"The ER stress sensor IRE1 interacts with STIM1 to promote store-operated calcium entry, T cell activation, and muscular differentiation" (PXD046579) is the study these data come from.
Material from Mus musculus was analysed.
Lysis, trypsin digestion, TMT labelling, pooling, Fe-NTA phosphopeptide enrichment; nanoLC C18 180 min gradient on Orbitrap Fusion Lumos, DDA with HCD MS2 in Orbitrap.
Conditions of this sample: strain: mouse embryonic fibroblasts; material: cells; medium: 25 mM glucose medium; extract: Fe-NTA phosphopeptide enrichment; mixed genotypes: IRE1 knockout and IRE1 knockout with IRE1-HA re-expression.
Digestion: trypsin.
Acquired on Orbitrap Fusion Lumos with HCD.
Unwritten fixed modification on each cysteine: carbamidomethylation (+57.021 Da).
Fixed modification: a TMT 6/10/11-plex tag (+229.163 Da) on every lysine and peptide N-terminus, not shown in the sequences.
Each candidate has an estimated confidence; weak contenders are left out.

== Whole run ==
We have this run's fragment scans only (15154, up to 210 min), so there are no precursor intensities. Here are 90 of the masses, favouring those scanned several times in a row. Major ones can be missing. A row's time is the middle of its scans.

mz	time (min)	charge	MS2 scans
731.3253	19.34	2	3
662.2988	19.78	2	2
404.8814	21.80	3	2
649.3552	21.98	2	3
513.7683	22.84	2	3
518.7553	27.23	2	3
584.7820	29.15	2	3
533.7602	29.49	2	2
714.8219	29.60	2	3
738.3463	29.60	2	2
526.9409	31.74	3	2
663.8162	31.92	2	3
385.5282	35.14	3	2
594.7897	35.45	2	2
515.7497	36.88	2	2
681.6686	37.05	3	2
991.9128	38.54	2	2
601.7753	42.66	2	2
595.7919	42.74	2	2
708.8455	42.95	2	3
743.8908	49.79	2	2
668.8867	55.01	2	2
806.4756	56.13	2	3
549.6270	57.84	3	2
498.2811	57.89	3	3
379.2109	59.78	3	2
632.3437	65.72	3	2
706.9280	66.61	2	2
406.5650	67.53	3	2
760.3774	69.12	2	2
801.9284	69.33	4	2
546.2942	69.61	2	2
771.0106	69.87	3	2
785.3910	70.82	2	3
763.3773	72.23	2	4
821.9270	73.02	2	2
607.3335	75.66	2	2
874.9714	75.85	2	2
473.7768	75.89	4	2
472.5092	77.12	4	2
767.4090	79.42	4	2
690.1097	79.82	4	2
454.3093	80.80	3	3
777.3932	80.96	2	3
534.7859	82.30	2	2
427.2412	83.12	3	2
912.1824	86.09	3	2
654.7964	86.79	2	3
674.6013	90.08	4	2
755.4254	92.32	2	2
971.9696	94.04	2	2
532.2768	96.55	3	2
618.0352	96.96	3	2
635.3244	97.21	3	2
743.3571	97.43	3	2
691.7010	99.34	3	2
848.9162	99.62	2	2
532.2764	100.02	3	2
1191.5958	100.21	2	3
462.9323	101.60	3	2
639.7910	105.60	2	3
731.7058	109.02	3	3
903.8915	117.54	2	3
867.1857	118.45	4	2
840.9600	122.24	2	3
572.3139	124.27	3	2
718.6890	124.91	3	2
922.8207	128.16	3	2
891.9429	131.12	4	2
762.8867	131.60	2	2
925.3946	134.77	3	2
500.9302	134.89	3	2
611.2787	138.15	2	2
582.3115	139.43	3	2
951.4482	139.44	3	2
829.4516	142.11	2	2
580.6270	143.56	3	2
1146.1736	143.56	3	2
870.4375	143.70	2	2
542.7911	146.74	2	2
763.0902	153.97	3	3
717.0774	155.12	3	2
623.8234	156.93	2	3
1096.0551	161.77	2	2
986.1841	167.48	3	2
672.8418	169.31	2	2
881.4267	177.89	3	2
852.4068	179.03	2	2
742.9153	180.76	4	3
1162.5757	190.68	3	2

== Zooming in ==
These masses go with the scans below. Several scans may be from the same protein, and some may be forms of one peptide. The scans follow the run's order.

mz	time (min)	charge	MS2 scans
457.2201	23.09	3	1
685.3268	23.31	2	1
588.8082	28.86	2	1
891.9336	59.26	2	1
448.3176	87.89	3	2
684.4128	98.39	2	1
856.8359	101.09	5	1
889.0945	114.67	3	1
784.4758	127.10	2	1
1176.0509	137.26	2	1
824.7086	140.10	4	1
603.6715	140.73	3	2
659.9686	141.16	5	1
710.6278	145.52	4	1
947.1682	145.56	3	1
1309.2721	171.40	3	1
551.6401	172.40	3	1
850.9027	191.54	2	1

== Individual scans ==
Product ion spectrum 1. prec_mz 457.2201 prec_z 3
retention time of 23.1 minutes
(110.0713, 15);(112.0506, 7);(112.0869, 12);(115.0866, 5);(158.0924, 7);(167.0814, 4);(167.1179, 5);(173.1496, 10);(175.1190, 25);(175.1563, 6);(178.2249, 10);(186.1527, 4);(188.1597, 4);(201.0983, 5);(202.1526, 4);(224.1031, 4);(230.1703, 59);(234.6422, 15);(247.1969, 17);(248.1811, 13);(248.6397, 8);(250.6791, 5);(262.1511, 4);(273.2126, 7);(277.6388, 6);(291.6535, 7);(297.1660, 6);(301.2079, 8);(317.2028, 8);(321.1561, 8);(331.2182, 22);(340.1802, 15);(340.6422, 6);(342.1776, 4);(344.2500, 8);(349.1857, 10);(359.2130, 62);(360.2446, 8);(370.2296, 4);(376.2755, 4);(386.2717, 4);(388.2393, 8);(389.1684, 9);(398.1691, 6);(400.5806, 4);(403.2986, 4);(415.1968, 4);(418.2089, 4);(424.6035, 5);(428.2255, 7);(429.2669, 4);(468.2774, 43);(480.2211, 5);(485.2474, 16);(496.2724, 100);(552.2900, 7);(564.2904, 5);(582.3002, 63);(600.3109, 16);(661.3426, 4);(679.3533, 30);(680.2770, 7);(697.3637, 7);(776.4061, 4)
Leading candidate: EHPPPGS(+79.97)PSR
Probability correct: 95%
Assignments: 110.0713 immonium H, 112.0869 immonium R-NH3, 158.0924 y(1)-NH3, 175.1190 y(1), 230.1703 tag ion, 248.6397 b(2)++, 262.1511 y(2), 291.6535 y(6)-H3PO4++, 297.1660 b(3)++, 331.2182 a(1), 340.1802 y(7)-H3PO4++, 340.6422 y(6)++, 342.1776 y(3)-NH3, 349.1857 int(PPPG), 359.2130 b(1), 389.1684 y(7)++, 428.2255 y(4)-H3PO4, 468.2774 a(2), 485.2474 y(5)-H3PO4, 496.2724 b(2), 582.3002 y(6)-H3PO4, 679.3533 y(7)-H3PO4, 680.2770 y(6), 776.4061 y(8)-H3PO4

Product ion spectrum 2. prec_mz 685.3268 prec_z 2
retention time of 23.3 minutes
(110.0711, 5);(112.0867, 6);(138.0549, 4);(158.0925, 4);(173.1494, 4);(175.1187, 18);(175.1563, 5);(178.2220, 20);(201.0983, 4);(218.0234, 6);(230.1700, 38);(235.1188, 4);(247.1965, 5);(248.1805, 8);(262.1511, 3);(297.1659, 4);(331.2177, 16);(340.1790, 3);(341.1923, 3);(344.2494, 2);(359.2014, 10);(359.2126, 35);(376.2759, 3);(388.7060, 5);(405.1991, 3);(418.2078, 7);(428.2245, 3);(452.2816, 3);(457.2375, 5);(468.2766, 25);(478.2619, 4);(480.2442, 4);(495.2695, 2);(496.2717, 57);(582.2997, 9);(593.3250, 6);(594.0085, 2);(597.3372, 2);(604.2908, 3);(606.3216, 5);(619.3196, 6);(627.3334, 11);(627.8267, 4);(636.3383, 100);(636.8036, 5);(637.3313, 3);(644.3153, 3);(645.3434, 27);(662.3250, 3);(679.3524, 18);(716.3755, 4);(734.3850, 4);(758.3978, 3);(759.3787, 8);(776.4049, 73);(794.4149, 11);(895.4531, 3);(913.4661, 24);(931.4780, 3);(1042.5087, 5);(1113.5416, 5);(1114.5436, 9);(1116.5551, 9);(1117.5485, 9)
Same neutral mass as scan 1, in a different charge state and at about the same time. The peaks in common include that scan's b(1), b(2), y(1) and y(2).
Leading candidate: EHPPPGS(+79.97)PSR
Probability correct: 95%
Alternative assignments: EHPPPGSPS(+79.97)R 5%
Localization is not certain.
Assignments for the leading candidate: 110.0711 immonium H, 112.0867 immonium R-NH3, 158.0925 y(1)-NH3, 175.1187 y(1), 230.1700 tag ion, 235.1188 int(HP), 262.1511 y(2), 331.2177 a(1), 340.1790 y(7)-H3PO4++, 341.1923 y(3)-H2O, 359.2014 y(3), 359.2126 b(1), 388.7060 y(8)-H3PO4++, 428.2245 y(4)-H3PO4, 457.2375 b(7)-H3PO4++, 468.2766 a(2), 478.2619 b(2)-H2O, 496.2717 b(2), 582.2997 y(6)-H3PO4, 593.3250 b(3), 636.3383 p-H3PO4++, 679.3524 y(7)-H3PO4, 776.4049 y(8)-H3PO4, 913.4661 b(7)-H3PO4

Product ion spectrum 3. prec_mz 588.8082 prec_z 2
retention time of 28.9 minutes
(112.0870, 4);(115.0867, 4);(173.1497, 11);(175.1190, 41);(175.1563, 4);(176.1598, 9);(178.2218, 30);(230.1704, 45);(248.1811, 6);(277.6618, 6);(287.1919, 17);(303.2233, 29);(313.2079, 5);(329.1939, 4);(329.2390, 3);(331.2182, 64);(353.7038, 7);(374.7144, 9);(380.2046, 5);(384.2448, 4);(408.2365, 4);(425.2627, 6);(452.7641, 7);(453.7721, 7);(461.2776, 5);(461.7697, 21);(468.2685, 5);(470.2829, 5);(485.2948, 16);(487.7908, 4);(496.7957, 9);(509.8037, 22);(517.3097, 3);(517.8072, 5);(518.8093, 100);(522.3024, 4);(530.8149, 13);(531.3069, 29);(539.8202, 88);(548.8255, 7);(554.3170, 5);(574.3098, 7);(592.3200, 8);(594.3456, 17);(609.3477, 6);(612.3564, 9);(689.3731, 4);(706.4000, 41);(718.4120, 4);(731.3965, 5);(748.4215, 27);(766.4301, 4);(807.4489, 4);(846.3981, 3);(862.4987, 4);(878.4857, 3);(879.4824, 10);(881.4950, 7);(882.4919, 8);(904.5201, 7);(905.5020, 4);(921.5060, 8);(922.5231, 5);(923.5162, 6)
Leading candidate: TPPS(+79.97)PGRR
Probability correct: 98%
Assignments: 112.0870 immonium R-NH3, 175.1190 y(1), 230.1704 tag ion, 277.6618 y(5)-H3PO4++, 303.2233 a(1), 313.2079 y(2)-H2O, 331.2182 b(1), 374.7144 y(7)-H3PO4++, 452.7641 b(7)-H3PO4++, 468.2685 y(4)-NH3, 485.2948 y(4), 539.8202 p-H3PO4++, 554.3170 y(5)-H3PO4, 594.3456 b(4)-H3PO4, 748.4215 b(6)-H3PO4, 846.3981 b(6), 904.5201 b(7)-H3PO4

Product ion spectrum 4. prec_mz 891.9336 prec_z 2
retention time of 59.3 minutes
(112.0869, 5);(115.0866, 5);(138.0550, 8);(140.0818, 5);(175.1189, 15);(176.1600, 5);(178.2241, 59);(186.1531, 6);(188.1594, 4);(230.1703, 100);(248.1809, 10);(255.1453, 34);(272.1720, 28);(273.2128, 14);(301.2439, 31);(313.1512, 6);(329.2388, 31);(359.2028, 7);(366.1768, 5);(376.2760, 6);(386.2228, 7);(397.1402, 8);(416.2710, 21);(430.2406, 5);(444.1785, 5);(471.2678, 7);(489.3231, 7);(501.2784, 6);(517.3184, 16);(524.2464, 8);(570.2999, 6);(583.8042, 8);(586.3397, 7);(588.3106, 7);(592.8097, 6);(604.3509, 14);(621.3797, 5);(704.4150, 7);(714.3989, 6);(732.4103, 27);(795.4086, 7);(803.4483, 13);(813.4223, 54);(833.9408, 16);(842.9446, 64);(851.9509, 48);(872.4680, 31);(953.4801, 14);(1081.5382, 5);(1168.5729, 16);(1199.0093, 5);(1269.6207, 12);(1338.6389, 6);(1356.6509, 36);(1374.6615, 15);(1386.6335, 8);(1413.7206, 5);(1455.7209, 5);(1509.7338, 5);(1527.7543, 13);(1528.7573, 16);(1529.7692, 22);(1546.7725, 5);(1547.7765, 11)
Leading candidate: VSTSQAS(+79.97)PQSAASPR
Probability correct: 99%
Assignments: 112.0869 immonium R-NH3, 175.1189 y(1), 230.1703 tag ion, 255.1453 y(2)-NH3, 272.1720 y(2), 301.2439 a(1), 313.1512 int(PQS), 329.2388 b(1), 359.2028 y(3), 416.2710 b(2), 430.2406 y(4), 489.3231 a(3), 501.2784 y(5), 517.3184 b(3), 570.2999 y(6)-H2O, 586.3397 b(4)-H2O, 588.3106 y(6), 604.3509 b(4), 704.4150 a(5), 714.3989 b(5)-H2O, 732.4103 b(5), 795.4086 y(8)-H2O, 803.4483 b(6), 813.4223 y(8), 842.9446 p-H3PO4++, 872.4680 b(7)-H3PO4, 953.4801 y(10)-H3PO4, 1081.5382 y(11)-H3PO4, 1168.5729 y(12)-H3PO4, 1269.6207 y(13)-H3PO4, 1356.6509 y(14)-H3PO4, 1413.7206 b(13)-H3PO4

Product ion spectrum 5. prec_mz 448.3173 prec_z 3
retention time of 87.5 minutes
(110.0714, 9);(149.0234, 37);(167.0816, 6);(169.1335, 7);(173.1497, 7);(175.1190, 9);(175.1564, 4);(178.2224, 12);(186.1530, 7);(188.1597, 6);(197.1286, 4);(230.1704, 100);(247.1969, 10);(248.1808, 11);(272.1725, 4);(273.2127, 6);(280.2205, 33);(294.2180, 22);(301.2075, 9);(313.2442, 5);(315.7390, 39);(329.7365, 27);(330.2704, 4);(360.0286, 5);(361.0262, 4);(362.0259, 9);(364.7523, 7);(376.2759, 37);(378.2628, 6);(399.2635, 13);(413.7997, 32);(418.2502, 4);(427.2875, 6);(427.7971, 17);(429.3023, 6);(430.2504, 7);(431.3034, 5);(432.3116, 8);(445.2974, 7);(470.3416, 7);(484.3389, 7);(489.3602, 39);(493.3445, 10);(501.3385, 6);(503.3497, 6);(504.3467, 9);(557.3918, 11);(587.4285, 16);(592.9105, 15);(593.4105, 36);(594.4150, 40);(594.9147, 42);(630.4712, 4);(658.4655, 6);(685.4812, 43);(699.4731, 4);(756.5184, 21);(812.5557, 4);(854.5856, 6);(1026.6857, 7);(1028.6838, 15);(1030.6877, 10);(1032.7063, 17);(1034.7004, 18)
Leading candidate: no reliable match

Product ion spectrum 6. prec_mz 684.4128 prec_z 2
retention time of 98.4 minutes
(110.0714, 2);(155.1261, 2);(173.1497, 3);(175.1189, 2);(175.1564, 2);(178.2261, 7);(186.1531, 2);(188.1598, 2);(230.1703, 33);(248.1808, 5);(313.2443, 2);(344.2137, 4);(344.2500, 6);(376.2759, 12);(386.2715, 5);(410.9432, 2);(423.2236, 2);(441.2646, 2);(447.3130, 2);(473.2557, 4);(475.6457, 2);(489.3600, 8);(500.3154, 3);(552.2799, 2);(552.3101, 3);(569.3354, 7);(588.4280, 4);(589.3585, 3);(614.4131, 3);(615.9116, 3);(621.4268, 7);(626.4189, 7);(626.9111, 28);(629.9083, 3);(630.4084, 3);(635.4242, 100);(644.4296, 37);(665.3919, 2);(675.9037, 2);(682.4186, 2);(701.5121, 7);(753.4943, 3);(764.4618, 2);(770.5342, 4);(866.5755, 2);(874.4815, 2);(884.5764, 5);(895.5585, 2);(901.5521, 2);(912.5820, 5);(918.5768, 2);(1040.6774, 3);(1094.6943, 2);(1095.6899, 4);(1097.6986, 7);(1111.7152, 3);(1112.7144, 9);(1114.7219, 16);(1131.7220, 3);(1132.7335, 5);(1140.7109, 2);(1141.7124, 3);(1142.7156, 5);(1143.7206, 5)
Leading candidate: RNS(+79.97)LVLK
Probability correct: 99%
Assignments: 230.1703 tag ion, 376.2759 y(1), 386.2715 b(1), 489.3600 y(2), 500.3154 b(2), 569.3354 b(3)-H3PO4, 588.4280 y(3), 635.4242 p-H3PO4++, 675.9037 p-NH3++, 682.4186 b(4)-H3PO4, 701.5121 y(4), 770.5342 y(5)-H3PO4, 884.5764 y(6)-H3PO4

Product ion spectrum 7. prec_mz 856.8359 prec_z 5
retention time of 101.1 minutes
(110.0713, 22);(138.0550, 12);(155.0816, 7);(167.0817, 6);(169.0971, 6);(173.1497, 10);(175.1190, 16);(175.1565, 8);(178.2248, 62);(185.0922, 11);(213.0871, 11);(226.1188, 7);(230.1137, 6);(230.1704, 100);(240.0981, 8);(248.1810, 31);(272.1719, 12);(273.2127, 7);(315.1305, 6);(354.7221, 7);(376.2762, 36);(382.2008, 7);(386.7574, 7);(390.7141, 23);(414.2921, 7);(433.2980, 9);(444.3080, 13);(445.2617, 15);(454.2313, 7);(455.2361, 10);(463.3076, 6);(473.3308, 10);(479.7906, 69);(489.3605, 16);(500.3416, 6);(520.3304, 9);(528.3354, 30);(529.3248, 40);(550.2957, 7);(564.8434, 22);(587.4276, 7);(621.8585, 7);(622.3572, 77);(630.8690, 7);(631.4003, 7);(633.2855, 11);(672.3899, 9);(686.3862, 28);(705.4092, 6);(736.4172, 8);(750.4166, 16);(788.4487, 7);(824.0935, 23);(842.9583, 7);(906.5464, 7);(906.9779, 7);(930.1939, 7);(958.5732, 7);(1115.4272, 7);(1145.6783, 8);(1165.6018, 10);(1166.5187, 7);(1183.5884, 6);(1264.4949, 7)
Leading candidate: LANHDEGS(+79.97)DDEEEETPKKQNTPAASTTQLK
Probability correct: 70%
Alternative assignments: LANHDEGSDDEEEETPKKQNT(+79.97)PAASTTQLK 10%; LANHDEGSDDEEEET(+79.97)PKKQNTPAASTTQLK 5%
Localization is not certain.
Assignments for the leading candidate: 110.0713 immonium H, 230.1137 int(AAS), 230.1704 tag ion, 376.2762 y(1), 382.2008 b(5)-NH3++, 390.7141 b(5)++, 414.2921 b(2), 445.2617 y(6)-NH3++, 455.2361 b(6)++, 489.3605 y(2), 500.3416 a(3), 528.3354 b(3), 633.2855 b(10)-H3PO4++, 906.5464 y(6), 930.1939 y(19)+++, 1145.6783 y(9)

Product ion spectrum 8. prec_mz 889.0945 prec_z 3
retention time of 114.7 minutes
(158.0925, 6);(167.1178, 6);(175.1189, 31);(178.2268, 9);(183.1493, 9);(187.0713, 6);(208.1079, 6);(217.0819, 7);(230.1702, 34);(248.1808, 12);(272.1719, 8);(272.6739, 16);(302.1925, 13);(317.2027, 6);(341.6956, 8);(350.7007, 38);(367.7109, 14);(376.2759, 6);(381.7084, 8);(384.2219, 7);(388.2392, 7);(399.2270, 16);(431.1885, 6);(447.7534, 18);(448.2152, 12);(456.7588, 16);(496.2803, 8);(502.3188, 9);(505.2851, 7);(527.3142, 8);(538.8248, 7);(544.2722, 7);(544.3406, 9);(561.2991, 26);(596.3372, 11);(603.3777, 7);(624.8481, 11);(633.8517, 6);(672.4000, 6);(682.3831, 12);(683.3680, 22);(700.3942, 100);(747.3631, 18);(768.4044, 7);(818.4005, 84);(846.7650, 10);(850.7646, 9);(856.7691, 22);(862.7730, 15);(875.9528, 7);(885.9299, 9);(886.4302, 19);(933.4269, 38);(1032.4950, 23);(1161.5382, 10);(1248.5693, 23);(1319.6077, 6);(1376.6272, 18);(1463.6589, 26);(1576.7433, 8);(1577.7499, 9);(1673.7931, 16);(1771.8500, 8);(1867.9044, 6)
Leading candidate: SARSS(+79.97)PPPLSGASEVDAGELGSER
Probability correct: 90%
Alternative assignments: SARS(+79.97)SPPPLSGASEVDAGELGSER 10%
Localization is not certain.
Assignments for the leading candidate: 158.0925 y(1)-NH3, 175.1189 y(1), 187.0713 int(DA), 217.0819 int(SE), 230.1702 tag ion, 272.6739 b(3)++, 317.2027 b(1), 350.7007 b(5)-H3PO4++, 388.2392 b(2), 399.2270 b(6)-H3PO4++, 431.1885 y(4)-NH3, 447.7534 b(7)-H3PO4++, 448.2152 y(4), 496.2803 b(8)-H3PO4++, 527.3142 b(3)-NH3, 544.2722 y(5)-NH3, 544.3406 b(3), 561.2991 y(5), 596.3372 b(10)-H3PO4++, 624.8481 b(11)-H3PO4++, 700.3942 b(5)-H3PO4, 747.3631 y(7), 768.4044 b(14)-H3PO4++, 818.4005 y(8), 885.9299 y(18)++, 886.4302 y(18)++ isotope, 933.4269 y(9), 1032.4950 y(10), 1161.5382 y(11), 1248.5693 y(12), 1319.6077 y(13), 1376.6272 y(14), 1463.6589 y(15), 1576.7433 y(16), 1577.7499 y(16) isotope, 1673.7931 y(17), 1867.9044 y(19)

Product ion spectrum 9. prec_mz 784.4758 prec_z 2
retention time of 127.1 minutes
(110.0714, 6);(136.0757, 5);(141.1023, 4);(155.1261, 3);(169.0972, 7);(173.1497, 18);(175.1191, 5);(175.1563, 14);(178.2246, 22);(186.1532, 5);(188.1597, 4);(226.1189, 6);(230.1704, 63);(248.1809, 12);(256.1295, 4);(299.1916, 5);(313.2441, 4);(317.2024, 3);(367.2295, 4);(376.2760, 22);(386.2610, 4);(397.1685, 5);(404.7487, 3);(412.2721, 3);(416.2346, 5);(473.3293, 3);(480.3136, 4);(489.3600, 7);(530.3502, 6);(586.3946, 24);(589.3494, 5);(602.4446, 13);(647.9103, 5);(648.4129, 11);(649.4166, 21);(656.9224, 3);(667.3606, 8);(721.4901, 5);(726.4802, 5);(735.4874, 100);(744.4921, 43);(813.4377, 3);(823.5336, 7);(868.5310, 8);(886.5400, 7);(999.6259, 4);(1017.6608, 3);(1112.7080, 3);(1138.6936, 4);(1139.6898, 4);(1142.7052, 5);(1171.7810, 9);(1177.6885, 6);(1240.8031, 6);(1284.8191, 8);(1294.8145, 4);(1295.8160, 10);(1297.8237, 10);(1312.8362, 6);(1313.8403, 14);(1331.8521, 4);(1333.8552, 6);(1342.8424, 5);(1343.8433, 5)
Leading candidate: S(+79.97)PKDLIK
Probability correct: 99%
Assignments: 230.1704 tag ion, 376.2760 y(1), 397.1685 b(1), 489.3600 y(2), 586.3946 y(6)++, 602.4446 y(3), 735.4874 p-H3PO4++, 868.5310 b(4)-H3PO4, 1171.7810 y(6)

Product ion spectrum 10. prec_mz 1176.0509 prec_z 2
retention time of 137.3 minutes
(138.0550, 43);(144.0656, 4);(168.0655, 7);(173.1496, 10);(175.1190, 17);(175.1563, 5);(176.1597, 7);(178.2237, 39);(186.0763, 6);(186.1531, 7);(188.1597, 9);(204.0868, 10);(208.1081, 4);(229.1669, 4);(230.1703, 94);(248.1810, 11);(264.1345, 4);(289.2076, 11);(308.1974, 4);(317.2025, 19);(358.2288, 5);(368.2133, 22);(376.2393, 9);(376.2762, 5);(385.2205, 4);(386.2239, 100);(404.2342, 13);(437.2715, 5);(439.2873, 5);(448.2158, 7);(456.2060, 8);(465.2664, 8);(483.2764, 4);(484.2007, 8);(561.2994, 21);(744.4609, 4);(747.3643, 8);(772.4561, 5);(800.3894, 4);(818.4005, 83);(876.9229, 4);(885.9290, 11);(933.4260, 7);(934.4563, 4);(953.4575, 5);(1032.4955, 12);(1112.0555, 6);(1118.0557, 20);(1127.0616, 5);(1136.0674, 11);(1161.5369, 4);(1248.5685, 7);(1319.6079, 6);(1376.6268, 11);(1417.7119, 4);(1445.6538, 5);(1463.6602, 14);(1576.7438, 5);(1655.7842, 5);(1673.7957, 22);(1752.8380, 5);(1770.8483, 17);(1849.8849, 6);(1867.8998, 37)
Compared with scan 8, the neutral mass is about 314.17 Da lighter. The peaks in common include scan 8's y(11), y(12), y(14), y(15), y(16), y(17), y(18)++ and y(19).
Leading candidate: SS(+79.97)PPPLSGASEVDAGELGSER
Probability correct: 99%
Assignments: 175.1190 y(1), 230.1703 tag ion, 289.2076 a(1), 308.1974 int(PPL), 317.2025 b(1), 386.2239 b(2)-H3PO4, 448.2158 y(4), 456.2060 a(2), 483.2764 b(3)-H3PO4, 484.2007 b(2), 561.2994 y(5), 747.3643 y(7), 800.3894 y(8)-H2O, 818.4005 y(8), 876.9229 y(18)-H2O++, 885.9290 y(18)++, 933.4260 y(9), 934.4563 y(19)++, 1032.4955 b(8), 1127.0616 p-H3PO4++, 1161.5369 y(11), 1248.5685 y(12), 1319.6079 b(11), 1376.6268 y(14), 1445.6538 y(15)-H2O, 1463.6602 y(15), 1576.7438 y(16), 1655.7842 y(17)-H2O, 1673.7957 y(17), 1752.8380 y(18)-H2O, 1770.8483 y(18), 1849.8849 y(19)-H2O, 1867.8998 y(19)

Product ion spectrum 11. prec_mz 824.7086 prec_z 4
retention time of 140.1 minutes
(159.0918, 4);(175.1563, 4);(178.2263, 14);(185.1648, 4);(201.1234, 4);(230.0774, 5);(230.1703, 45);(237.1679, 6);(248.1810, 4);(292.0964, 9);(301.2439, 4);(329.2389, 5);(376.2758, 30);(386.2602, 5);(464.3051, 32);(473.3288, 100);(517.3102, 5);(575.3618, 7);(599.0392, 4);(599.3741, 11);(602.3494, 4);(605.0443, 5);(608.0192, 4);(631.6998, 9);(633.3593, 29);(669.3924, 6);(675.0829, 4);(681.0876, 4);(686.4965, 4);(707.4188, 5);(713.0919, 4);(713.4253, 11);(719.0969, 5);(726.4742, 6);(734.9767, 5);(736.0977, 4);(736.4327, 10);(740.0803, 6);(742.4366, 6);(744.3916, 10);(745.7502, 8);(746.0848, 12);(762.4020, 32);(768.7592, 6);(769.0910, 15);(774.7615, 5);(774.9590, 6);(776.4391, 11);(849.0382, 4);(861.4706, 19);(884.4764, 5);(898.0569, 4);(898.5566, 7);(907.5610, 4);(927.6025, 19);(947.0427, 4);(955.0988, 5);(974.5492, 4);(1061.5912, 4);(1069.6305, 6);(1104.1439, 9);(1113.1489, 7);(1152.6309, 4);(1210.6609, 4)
Leading candidate: VKATS(+79.97)PKSPSAALNDSLVECPK
Probability correct: 70%
Alternative assignments: VKAT(+79.97)SPKSPSAALNDSLVECPK 15%; VKATSPKS(+79.97)PSAALNDSLVECPK 10%
Localization is not certain.
Assignments for the leading candidate: 201.1234 int(SL), 230.0774 int(ND), 230.1703 tag ion, 237.1679 y(2)++, 301.2439 a(1), 329.2389 b(1), 376.2758 y(1), 464.3051 b(5)-H3PO4++, 473.3288 y(2), 608.0192 b(11)+++, 631.6998 b(12)+++, 633.3593 y(3), 669.3924 b(13)+++, 686.4965 b(2), 734.9767 b(8)-H3PO4++, 744.3916 y(4)-H2O, 745.7502 b(15)+++, 746.0848 b(15)+++ isotope, 762.4020 y(4), 774.7615 b(16)+++, 774.9590 b(8)-H2O++, 861.4706 y(5), 898.0569 b(12)-H3PO4++, 898.5566 b(12)-H3PO4++ isotope, 927.6025 b(5)-H3PO4, 947.0427 b(12)++, 974.5492 y(6), 1061.5912 y(7), 1152.6309 b(16)-H2O++

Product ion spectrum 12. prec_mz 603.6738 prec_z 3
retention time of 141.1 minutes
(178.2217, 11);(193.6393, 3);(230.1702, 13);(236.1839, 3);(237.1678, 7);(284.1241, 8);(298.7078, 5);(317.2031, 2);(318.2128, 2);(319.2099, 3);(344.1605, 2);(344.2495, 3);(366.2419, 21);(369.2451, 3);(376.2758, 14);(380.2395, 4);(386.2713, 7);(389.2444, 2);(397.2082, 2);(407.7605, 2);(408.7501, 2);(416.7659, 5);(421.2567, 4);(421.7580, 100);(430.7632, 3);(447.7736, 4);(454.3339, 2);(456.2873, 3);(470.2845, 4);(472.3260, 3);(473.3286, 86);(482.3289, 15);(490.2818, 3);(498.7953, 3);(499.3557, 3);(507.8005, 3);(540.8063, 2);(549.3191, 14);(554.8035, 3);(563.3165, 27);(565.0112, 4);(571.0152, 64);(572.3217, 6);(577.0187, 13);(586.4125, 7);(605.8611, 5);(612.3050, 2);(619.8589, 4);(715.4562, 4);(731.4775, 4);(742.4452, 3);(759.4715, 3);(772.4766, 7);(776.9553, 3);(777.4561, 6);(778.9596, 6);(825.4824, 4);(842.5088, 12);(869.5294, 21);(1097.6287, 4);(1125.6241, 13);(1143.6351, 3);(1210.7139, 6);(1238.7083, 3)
Leading candidate: RIPYT(+79.97)PGEIPK
Probability correct: 99%
Assignments: 193.6393 b(1)++, 230.1702 tag ion, 237.1678 y(2)++, 284.1241 int(PGE), 298.7078 b(3)++, 376.2758 y(1), 380.2395 b(4)++, 386.2713 b(1), 397.2082 int(PGEI), 421.7580 b(5)-H3PO4++, 470.2845 b(6)-H3PO4++, 473.3286 y(2), 482.3289 b(2)-NH3, 498.7953 b(7)-H3PO4++, 499.3557 b(2), 563.3165 b(8)-H3PO4++, 571.0152 p-H3PO4+++, 586.4125 y(3), 612.3050 b(8)++, 619.8589 b(9)-H3PO4++, 715.4562 y(4), 731.4775 a(4), 742.4452 b(4)-NH3, 759.4715 b(4), 772.4766 y(5), 842.5088 b(5)-H3PO4, 869.5294 y(6), 1125.6241 b(8)-H3PO4, 1238.7083 b(9)-H3PO4

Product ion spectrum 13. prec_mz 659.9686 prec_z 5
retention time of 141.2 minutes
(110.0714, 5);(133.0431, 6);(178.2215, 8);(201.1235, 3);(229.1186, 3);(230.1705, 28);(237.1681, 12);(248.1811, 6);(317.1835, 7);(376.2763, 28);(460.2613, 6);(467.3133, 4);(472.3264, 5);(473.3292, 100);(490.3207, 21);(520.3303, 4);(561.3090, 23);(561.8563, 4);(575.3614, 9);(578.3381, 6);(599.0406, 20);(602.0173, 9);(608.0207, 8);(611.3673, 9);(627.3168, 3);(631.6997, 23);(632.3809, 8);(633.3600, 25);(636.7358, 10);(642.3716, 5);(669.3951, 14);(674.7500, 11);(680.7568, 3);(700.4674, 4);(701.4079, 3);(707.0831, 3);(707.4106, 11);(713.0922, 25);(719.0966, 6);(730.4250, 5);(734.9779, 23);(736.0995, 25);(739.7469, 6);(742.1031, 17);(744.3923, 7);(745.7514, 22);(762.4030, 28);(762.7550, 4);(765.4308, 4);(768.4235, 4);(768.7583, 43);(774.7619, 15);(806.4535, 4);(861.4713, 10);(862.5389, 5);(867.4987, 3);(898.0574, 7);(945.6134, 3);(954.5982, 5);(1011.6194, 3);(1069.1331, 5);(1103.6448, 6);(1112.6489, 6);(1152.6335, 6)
Leading candidate: VKATSPKS(+79.97)PSAALNDSLVECPK
Probability correct: 95%
Assignments: 133.0431 immonium C(cam), 201.1235 int(SL), 229.1186 int(VE), 230.1705 tag ion, 237.1681 y(2)++, 317.1835 y(3)++, 376.2763 y(1), 467.3133 b(7)+++, 473.3292 y(2), 608.0207 b(11)+++, 631.6997 b(12)+++, 633.3600 y(3), 669.3951 b(13)+++, 700.4674 b(7)++, 707.4106 b(14)+++, 734.9779 b(8)-H3PO4++, 744.3923 y(4)-H2O, 745.7514 b(15)+++, 762.4030 y(4), 774.7619 b(16)+++, 861.4713 y(5), 862.5389 b(11)-H3PO4++, 867.4987 b(10)-NH3++, 898.0574 b(12)-H3PO4++, 945.6134 b(5), 954.5982 b(13)-H3PO4++, 1011.6194 b(14)-H3PO4++, 1069.1331 b(15)-H3PO4++, 1112.6489 b(16)-H3PO4++, 1152.6335 b(16)-H2O++

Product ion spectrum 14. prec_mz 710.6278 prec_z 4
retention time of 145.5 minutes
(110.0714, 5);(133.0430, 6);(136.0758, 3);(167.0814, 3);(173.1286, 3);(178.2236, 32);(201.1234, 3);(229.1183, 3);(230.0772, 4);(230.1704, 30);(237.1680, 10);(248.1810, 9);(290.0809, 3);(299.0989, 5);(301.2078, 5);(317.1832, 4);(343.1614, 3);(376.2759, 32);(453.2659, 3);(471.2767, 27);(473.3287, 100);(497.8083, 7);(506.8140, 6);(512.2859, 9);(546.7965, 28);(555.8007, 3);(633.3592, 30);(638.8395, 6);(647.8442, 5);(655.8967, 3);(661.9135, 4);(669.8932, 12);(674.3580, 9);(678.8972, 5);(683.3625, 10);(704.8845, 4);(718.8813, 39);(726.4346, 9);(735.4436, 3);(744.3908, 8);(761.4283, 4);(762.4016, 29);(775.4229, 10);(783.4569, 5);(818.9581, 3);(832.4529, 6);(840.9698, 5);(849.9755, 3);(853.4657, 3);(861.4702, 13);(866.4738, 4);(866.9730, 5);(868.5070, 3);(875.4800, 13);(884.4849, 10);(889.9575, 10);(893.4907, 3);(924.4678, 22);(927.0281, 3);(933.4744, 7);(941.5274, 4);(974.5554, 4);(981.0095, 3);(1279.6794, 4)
Against scan 13, this peptide measures about 456.32 Da lighter. Shared peaks include that scan's y(1), y(2), y(2)++, y(3), y(3)++, y(4) and y(5).
Leading candidate: ATS(+79.97)PKSPSAALNDSLVECPK
Probability correct: 80%
Alternative assignments: AT(+79.97)SPKSPSAALNDSLVECPK 10%
Localization is not certain.
Assignments for the leading candidate: 133.0430 immonium C(cam), 173.1286 int(SL-CO), 201.1234 int(SL), 229.1183 int(VE), 230.0772 int(ND), 230.1704 tag ion, 237.1680 y(2)++, 290.0809 int(EC), 301.2078 b(1), 317.1832 y(3)++, 343.1614 int(LND), 376.2759 y(1), 471.2767 b(3)-H3PO4, 473.3287 y(2), 506.8140 b(6)-H3PO4++, 512.2859 b(5)++, 546.7965 b(6)-H2O++, 555.8007 b(6)++, 633.3592 y(3), 638.8395 b(8)-H2O++, 647.8442 b(8)++, 669.8932 b(10)-H3PO4++, 674.3580 b(9)-H2O++, 683.3625 b(9)++, 718.8813 b(10)++, 726.4346 b(11)-H3PO4++, 744.3908 y(4)-H2O, 762.4016 y(4), 775.4229 b(11)++, 783.4569 b(12)-H3PO4++, 832.4529 b(12)++, 840.9698 b(13)-H3PO4++, 861.4702 y(5), 884.4849 b(14)-H3PO4++, 889.9575 b(13)++, 924.4678 b(14)-H2O++, 933.4744 b(14)++, 974.5554 y(6), 981.0095 b(15)-H2O++

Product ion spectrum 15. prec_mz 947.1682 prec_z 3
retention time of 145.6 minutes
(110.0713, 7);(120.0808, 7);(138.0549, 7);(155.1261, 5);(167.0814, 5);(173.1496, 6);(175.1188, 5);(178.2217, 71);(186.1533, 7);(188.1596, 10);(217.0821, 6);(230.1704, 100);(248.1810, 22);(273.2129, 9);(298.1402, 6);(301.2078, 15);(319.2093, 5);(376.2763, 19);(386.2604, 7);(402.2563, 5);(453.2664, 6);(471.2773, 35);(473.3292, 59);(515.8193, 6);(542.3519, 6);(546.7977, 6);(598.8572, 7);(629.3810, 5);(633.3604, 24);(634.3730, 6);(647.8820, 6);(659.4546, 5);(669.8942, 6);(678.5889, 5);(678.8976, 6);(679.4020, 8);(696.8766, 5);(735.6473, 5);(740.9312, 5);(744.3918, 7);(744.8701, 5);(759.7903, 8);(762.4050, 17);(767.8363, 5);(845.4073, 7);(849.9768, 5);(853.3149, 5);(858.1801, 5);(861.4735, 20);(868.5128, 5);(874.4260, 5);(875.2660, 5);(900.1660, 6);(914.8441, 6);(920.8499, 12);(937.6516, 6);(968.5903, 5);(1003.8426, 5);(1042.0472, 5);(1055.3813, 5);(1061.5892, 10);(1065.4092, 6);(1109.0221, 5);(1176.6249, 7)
Leading candidate: ATSPKSPS(+79.97)AALNDSLVECPK
Probability correct: 45%
Alternative assignments: ATS(+79.97)PKSPSAALNDSLVECPK 35%; ATSPKS(+79.97)PSAALNDSLVECPK 20%
Localization is not certain.
Assignments for the leading candidate: 230.1704 tag ion, 273.2129 a(1), 301.2078 b(1), 376.2763 y(1), 402.2563 b(2), 471.2773 b(3)-H2O, 473.3292 y(2), 515.8193 b(6)++, 542.3519 int(SPK), 598.8572 b(8)-H3PO4++, 629.3810 int(SPKS), 633.3604 y(3), 634.3730 b(9)-H3PO4++, 669.8942 b(10)-H3PO4++, 744.3918 y(4)-H2O, 762.4050 y(4), 861.4735 y(5), 1061.5892 y(7), 1176.6249 y(8)

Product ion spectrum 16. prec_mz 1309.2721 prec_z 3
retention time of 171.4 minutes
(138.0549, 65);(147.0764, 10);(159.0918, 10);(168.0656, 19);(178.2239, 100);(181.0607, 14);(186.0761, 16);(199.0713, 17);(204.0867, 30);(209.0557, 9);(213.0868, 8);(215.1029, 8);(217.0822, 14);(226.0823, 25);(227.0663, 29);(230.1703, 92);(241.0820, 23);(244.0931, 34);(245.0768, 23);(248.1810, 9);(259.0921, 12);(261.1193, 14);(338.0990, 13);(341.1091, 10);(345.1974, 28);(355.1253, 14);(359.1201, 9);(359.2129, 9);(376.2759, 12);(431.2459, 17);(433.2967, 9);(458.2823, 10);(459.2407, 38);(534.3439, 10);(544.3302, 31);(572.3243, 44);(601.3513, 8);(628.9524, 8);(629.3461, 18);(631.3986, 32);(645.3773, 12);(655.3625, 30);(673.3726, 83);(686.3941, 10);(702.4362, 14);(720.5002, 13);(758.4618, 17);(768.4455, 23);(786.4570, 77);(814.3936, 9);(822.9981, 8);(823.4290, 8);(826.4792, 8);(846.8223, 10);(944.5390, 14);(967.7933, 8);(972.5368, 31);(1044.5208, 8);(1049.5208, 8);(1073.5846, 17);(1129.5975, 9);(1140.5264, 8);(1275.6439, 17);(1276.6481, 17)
Leading candidate: DNLTLWTSDM(+15.99)QGDGEEQNKEALQDVEDENQ
Probability correct: 90%
Assignments: 147.0764 y(1), 159.0918 immonium W, 230.1703 tag ion, 244.0931 y(2)-NH3, 261.1193 y(2), 341.1091 int(DEN-H2O), 345.1974 b(1), 359.1201 int(DEN), 431.2459 a(2), 459.2407 b(2), 544.3302 a(3), 572.3243 b(3), 601.3513 int(NKE), 645.3773 a(4), 655.3625 b(4)-H2O, 673.3726 b(4), 758.4618 a(5), 768.4455 b(5)-H2O, 786.4570 b(5), 944.5390 a(6), 972.5368 b(6), 1073.5846 b(7), 1275.6439 b(9), 1276.6481 b(9) isotope

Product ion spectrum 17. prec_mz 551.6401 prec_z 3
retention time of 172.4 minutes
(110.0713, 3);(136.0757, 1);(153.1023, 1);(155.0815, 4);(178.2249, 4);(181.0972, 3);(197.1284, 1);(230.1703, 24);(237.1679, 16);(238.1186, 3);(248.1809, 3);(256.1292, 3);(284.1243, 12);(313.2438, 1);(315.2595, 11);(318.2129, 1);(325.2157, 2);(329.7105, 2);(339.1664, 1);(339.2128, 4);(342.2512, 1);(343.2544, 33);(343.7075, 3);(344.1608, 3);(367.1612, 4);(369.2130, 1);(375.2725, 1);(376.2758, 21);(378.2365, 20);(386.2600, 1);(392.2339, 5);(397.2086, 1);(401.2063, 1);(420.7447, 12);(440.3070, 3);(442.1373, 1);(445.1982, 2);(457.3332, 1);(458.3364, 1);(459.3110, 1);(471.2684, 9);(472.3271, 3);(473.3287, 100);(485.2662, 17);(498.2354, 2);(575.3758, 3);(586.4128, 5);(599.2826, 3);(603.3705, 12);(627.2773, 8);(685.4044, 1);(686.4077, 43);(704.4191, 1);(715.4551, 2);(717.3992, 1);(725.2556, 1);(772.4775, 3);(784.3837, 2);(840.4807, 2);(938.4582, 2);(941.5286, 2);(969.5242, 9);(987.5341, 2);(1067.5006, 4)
Compared with scan 12, the neutral mass is about 156.10 Da lighter. Recurring here: scan 12's y(1), y(2), y(2)++, y(3), y(4) and y(5). Moved by the same mass: that scan's b(2) to 343.2544 (b(1) here), b(4) to 603.3705 (b(3) here).
Leading candidate: IPYT(+79.97)PGEIPK
Probability correct: 99%
Assignments: 136.0757 immonium Y, 155.0815 int(PG), 230.1703 tag ion, 237.1679 y(2)++, 284.1243 int(PGE), 315.2595 a(1), 343.2544 b(1), 376.2758 y(1), 397.2086 int(PGEI), 440.3070 b(2), 442.1373 int(PYT(+79.97)), 473.3287 y(2), 575.3758 a(3), 586.4128 y(3), 603.3705 b(3), 686.4077 b(4)-H3PO4, 715.4551 y(4), 725.2556 int(PYT(+79.97)PGE), 772.4775 y(5), 784.3837 b(4), 840.4807 b(6)-H3PO4, 938.4582 b(6), 969.5242 b(7)-H3PO4, 1067.5006 b(7)

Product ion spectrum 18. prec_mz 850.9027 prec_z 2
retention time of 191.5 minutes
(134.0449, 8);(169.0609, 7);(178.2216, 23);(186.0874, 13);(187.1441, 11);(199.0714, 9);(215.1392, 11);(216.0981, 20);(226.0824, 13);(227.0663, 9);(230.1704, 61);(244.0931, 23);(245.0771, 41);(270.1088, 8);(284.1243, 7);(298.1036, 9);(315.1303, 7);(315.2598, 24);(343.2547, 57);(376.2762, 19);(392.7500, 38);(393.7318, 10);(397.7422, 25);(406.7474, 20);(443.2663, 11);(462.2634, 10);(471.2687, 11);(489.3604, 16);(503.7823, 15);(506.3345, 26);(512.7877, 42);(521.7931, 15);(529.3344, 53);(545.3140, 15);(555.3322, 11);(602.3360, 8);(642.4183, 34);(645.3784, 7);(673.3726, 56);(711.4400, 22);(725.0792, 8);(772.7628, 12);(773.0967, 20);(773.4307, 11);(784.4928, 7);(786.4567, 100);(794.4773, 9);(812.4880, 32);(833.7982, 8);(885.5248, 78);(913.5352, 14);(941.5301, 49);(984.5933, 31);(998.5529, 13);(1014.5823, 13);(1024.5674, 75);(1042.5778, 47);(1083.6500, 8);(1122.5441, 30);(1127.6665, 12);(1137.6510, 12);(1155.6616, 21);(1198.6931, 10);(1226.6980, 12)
Leading candidate: IWLS(+79.97)TETLANED
Probability correct: 85%
Alternative assignments: IWLST(+79.97)ETLANED 10%
Localization is not certain.
Assignments for the leading candidate: 134.0449 y(1), 230.1704 tag ion, 245.0771 y(2)-H2O, 315.1303 int(ANE), 315.2598 a(1), 343.2547 b(1), 529.3344 b(2), 642.4183 b(3), 711.4400 b(4)-H3PO4, 812.4880 b(5)-H3PO4, 941.5301 b(6)-H3PO4, 1042.5778 b(7)-H3PO4, 1122.5441 b(7)-H2O, 1155.6616 b(8)-H3PO4, 1226.6980 b(9)-H3PO4

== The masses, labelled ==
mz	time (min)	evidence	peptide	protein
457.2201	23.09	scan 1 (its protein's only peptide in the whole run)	EHPPPGS(+79.97)PSR	Brd9 (rests on one peptide)
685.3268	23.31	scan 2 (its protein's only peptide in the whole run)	EHPPPGS(+79.97)PSR (site uncertain)	Brd9 (rests on one peptide)
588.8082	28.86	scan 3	TPPS(+79.97)PGRR	Dpy19l1
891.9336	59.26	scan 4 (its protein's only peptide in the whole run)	VSTSQAS(+79.97)PQSAASPR	Rb1cc1 (rests on one peptide)
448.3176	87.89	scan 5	not assigned	-
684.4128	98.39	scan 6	RNS(+79.97)LVLK	Mtmr10
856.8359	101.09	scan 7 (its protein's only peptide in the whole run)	LANHDEGS(+79.97)DDEEEETPKKQNTPAASTTQLK (site uncertain)	Cc2d1a (rests on one peptide)
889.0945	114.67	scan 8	SARSS(+79.97)PPPLSGASEVDAGELGSER (site uncertain)	Dpy19l1
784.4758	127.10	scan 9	S(+79.97)PKDLIK	Cep55
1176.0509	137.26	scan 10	SS(+79.97)PPPLSGASEVDAGELGSER	Dpy19l1
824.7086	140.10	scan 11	VKATS(+79.97)PKSPSAALNDSLVECPK (site uncertain)	Cep55
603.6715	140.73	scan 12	RIPYT(+79.97)PGEIPK	Ugdh
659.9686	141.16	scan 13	VKATSPKS(+79.97)PSAALNDSLVECPK	Cep55
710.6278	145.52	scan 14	ATS(+79.97)PKSPSAALNDSLVECPK (site uncertain)	Cep55
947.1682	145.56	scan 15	ATSPKSPS(+79.97)AALNDSLVECPK (site uncertain)	Cep55
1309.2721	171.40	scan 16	DNLTLWTSDM(+15.99)QGDGEEQNKEALQDVEDENQ	Ywhae
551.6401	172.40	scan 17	IPYT(+79.97)PGEIPK	Ugdh
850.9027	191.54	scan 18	IWLS(+79.97)TETLANED (site uncertain)	Mtmr10

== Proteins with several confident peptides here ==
- Scans 3, 8 and 10: 3 peptides of Protein C-mannosyl-transferase DPY19L1 (Dpy19l1, A6X919). These scans cover residues 19-50 of its 746 residues.
- Scans 6 and 18: 2 peptides of Myotubularin-related protein 10 (Mtmr10, Q7TPM9). These scans cover residues 601-607 and 760-771 of its 771 residues.
- Scans 9, 11, 13, 14 and 15: 3 peptides of Centrosomal protein of 55 kDa (Cep55, Q8BT07). These scans cover residues 5-11 and 419-440 of its 462 residues.
- Scans 12 and 17: 2 peptides of UDP-glucose 6-dehydrogenase (Ugdh, O70475). These scans cover residues 470-480 of its 493 residues.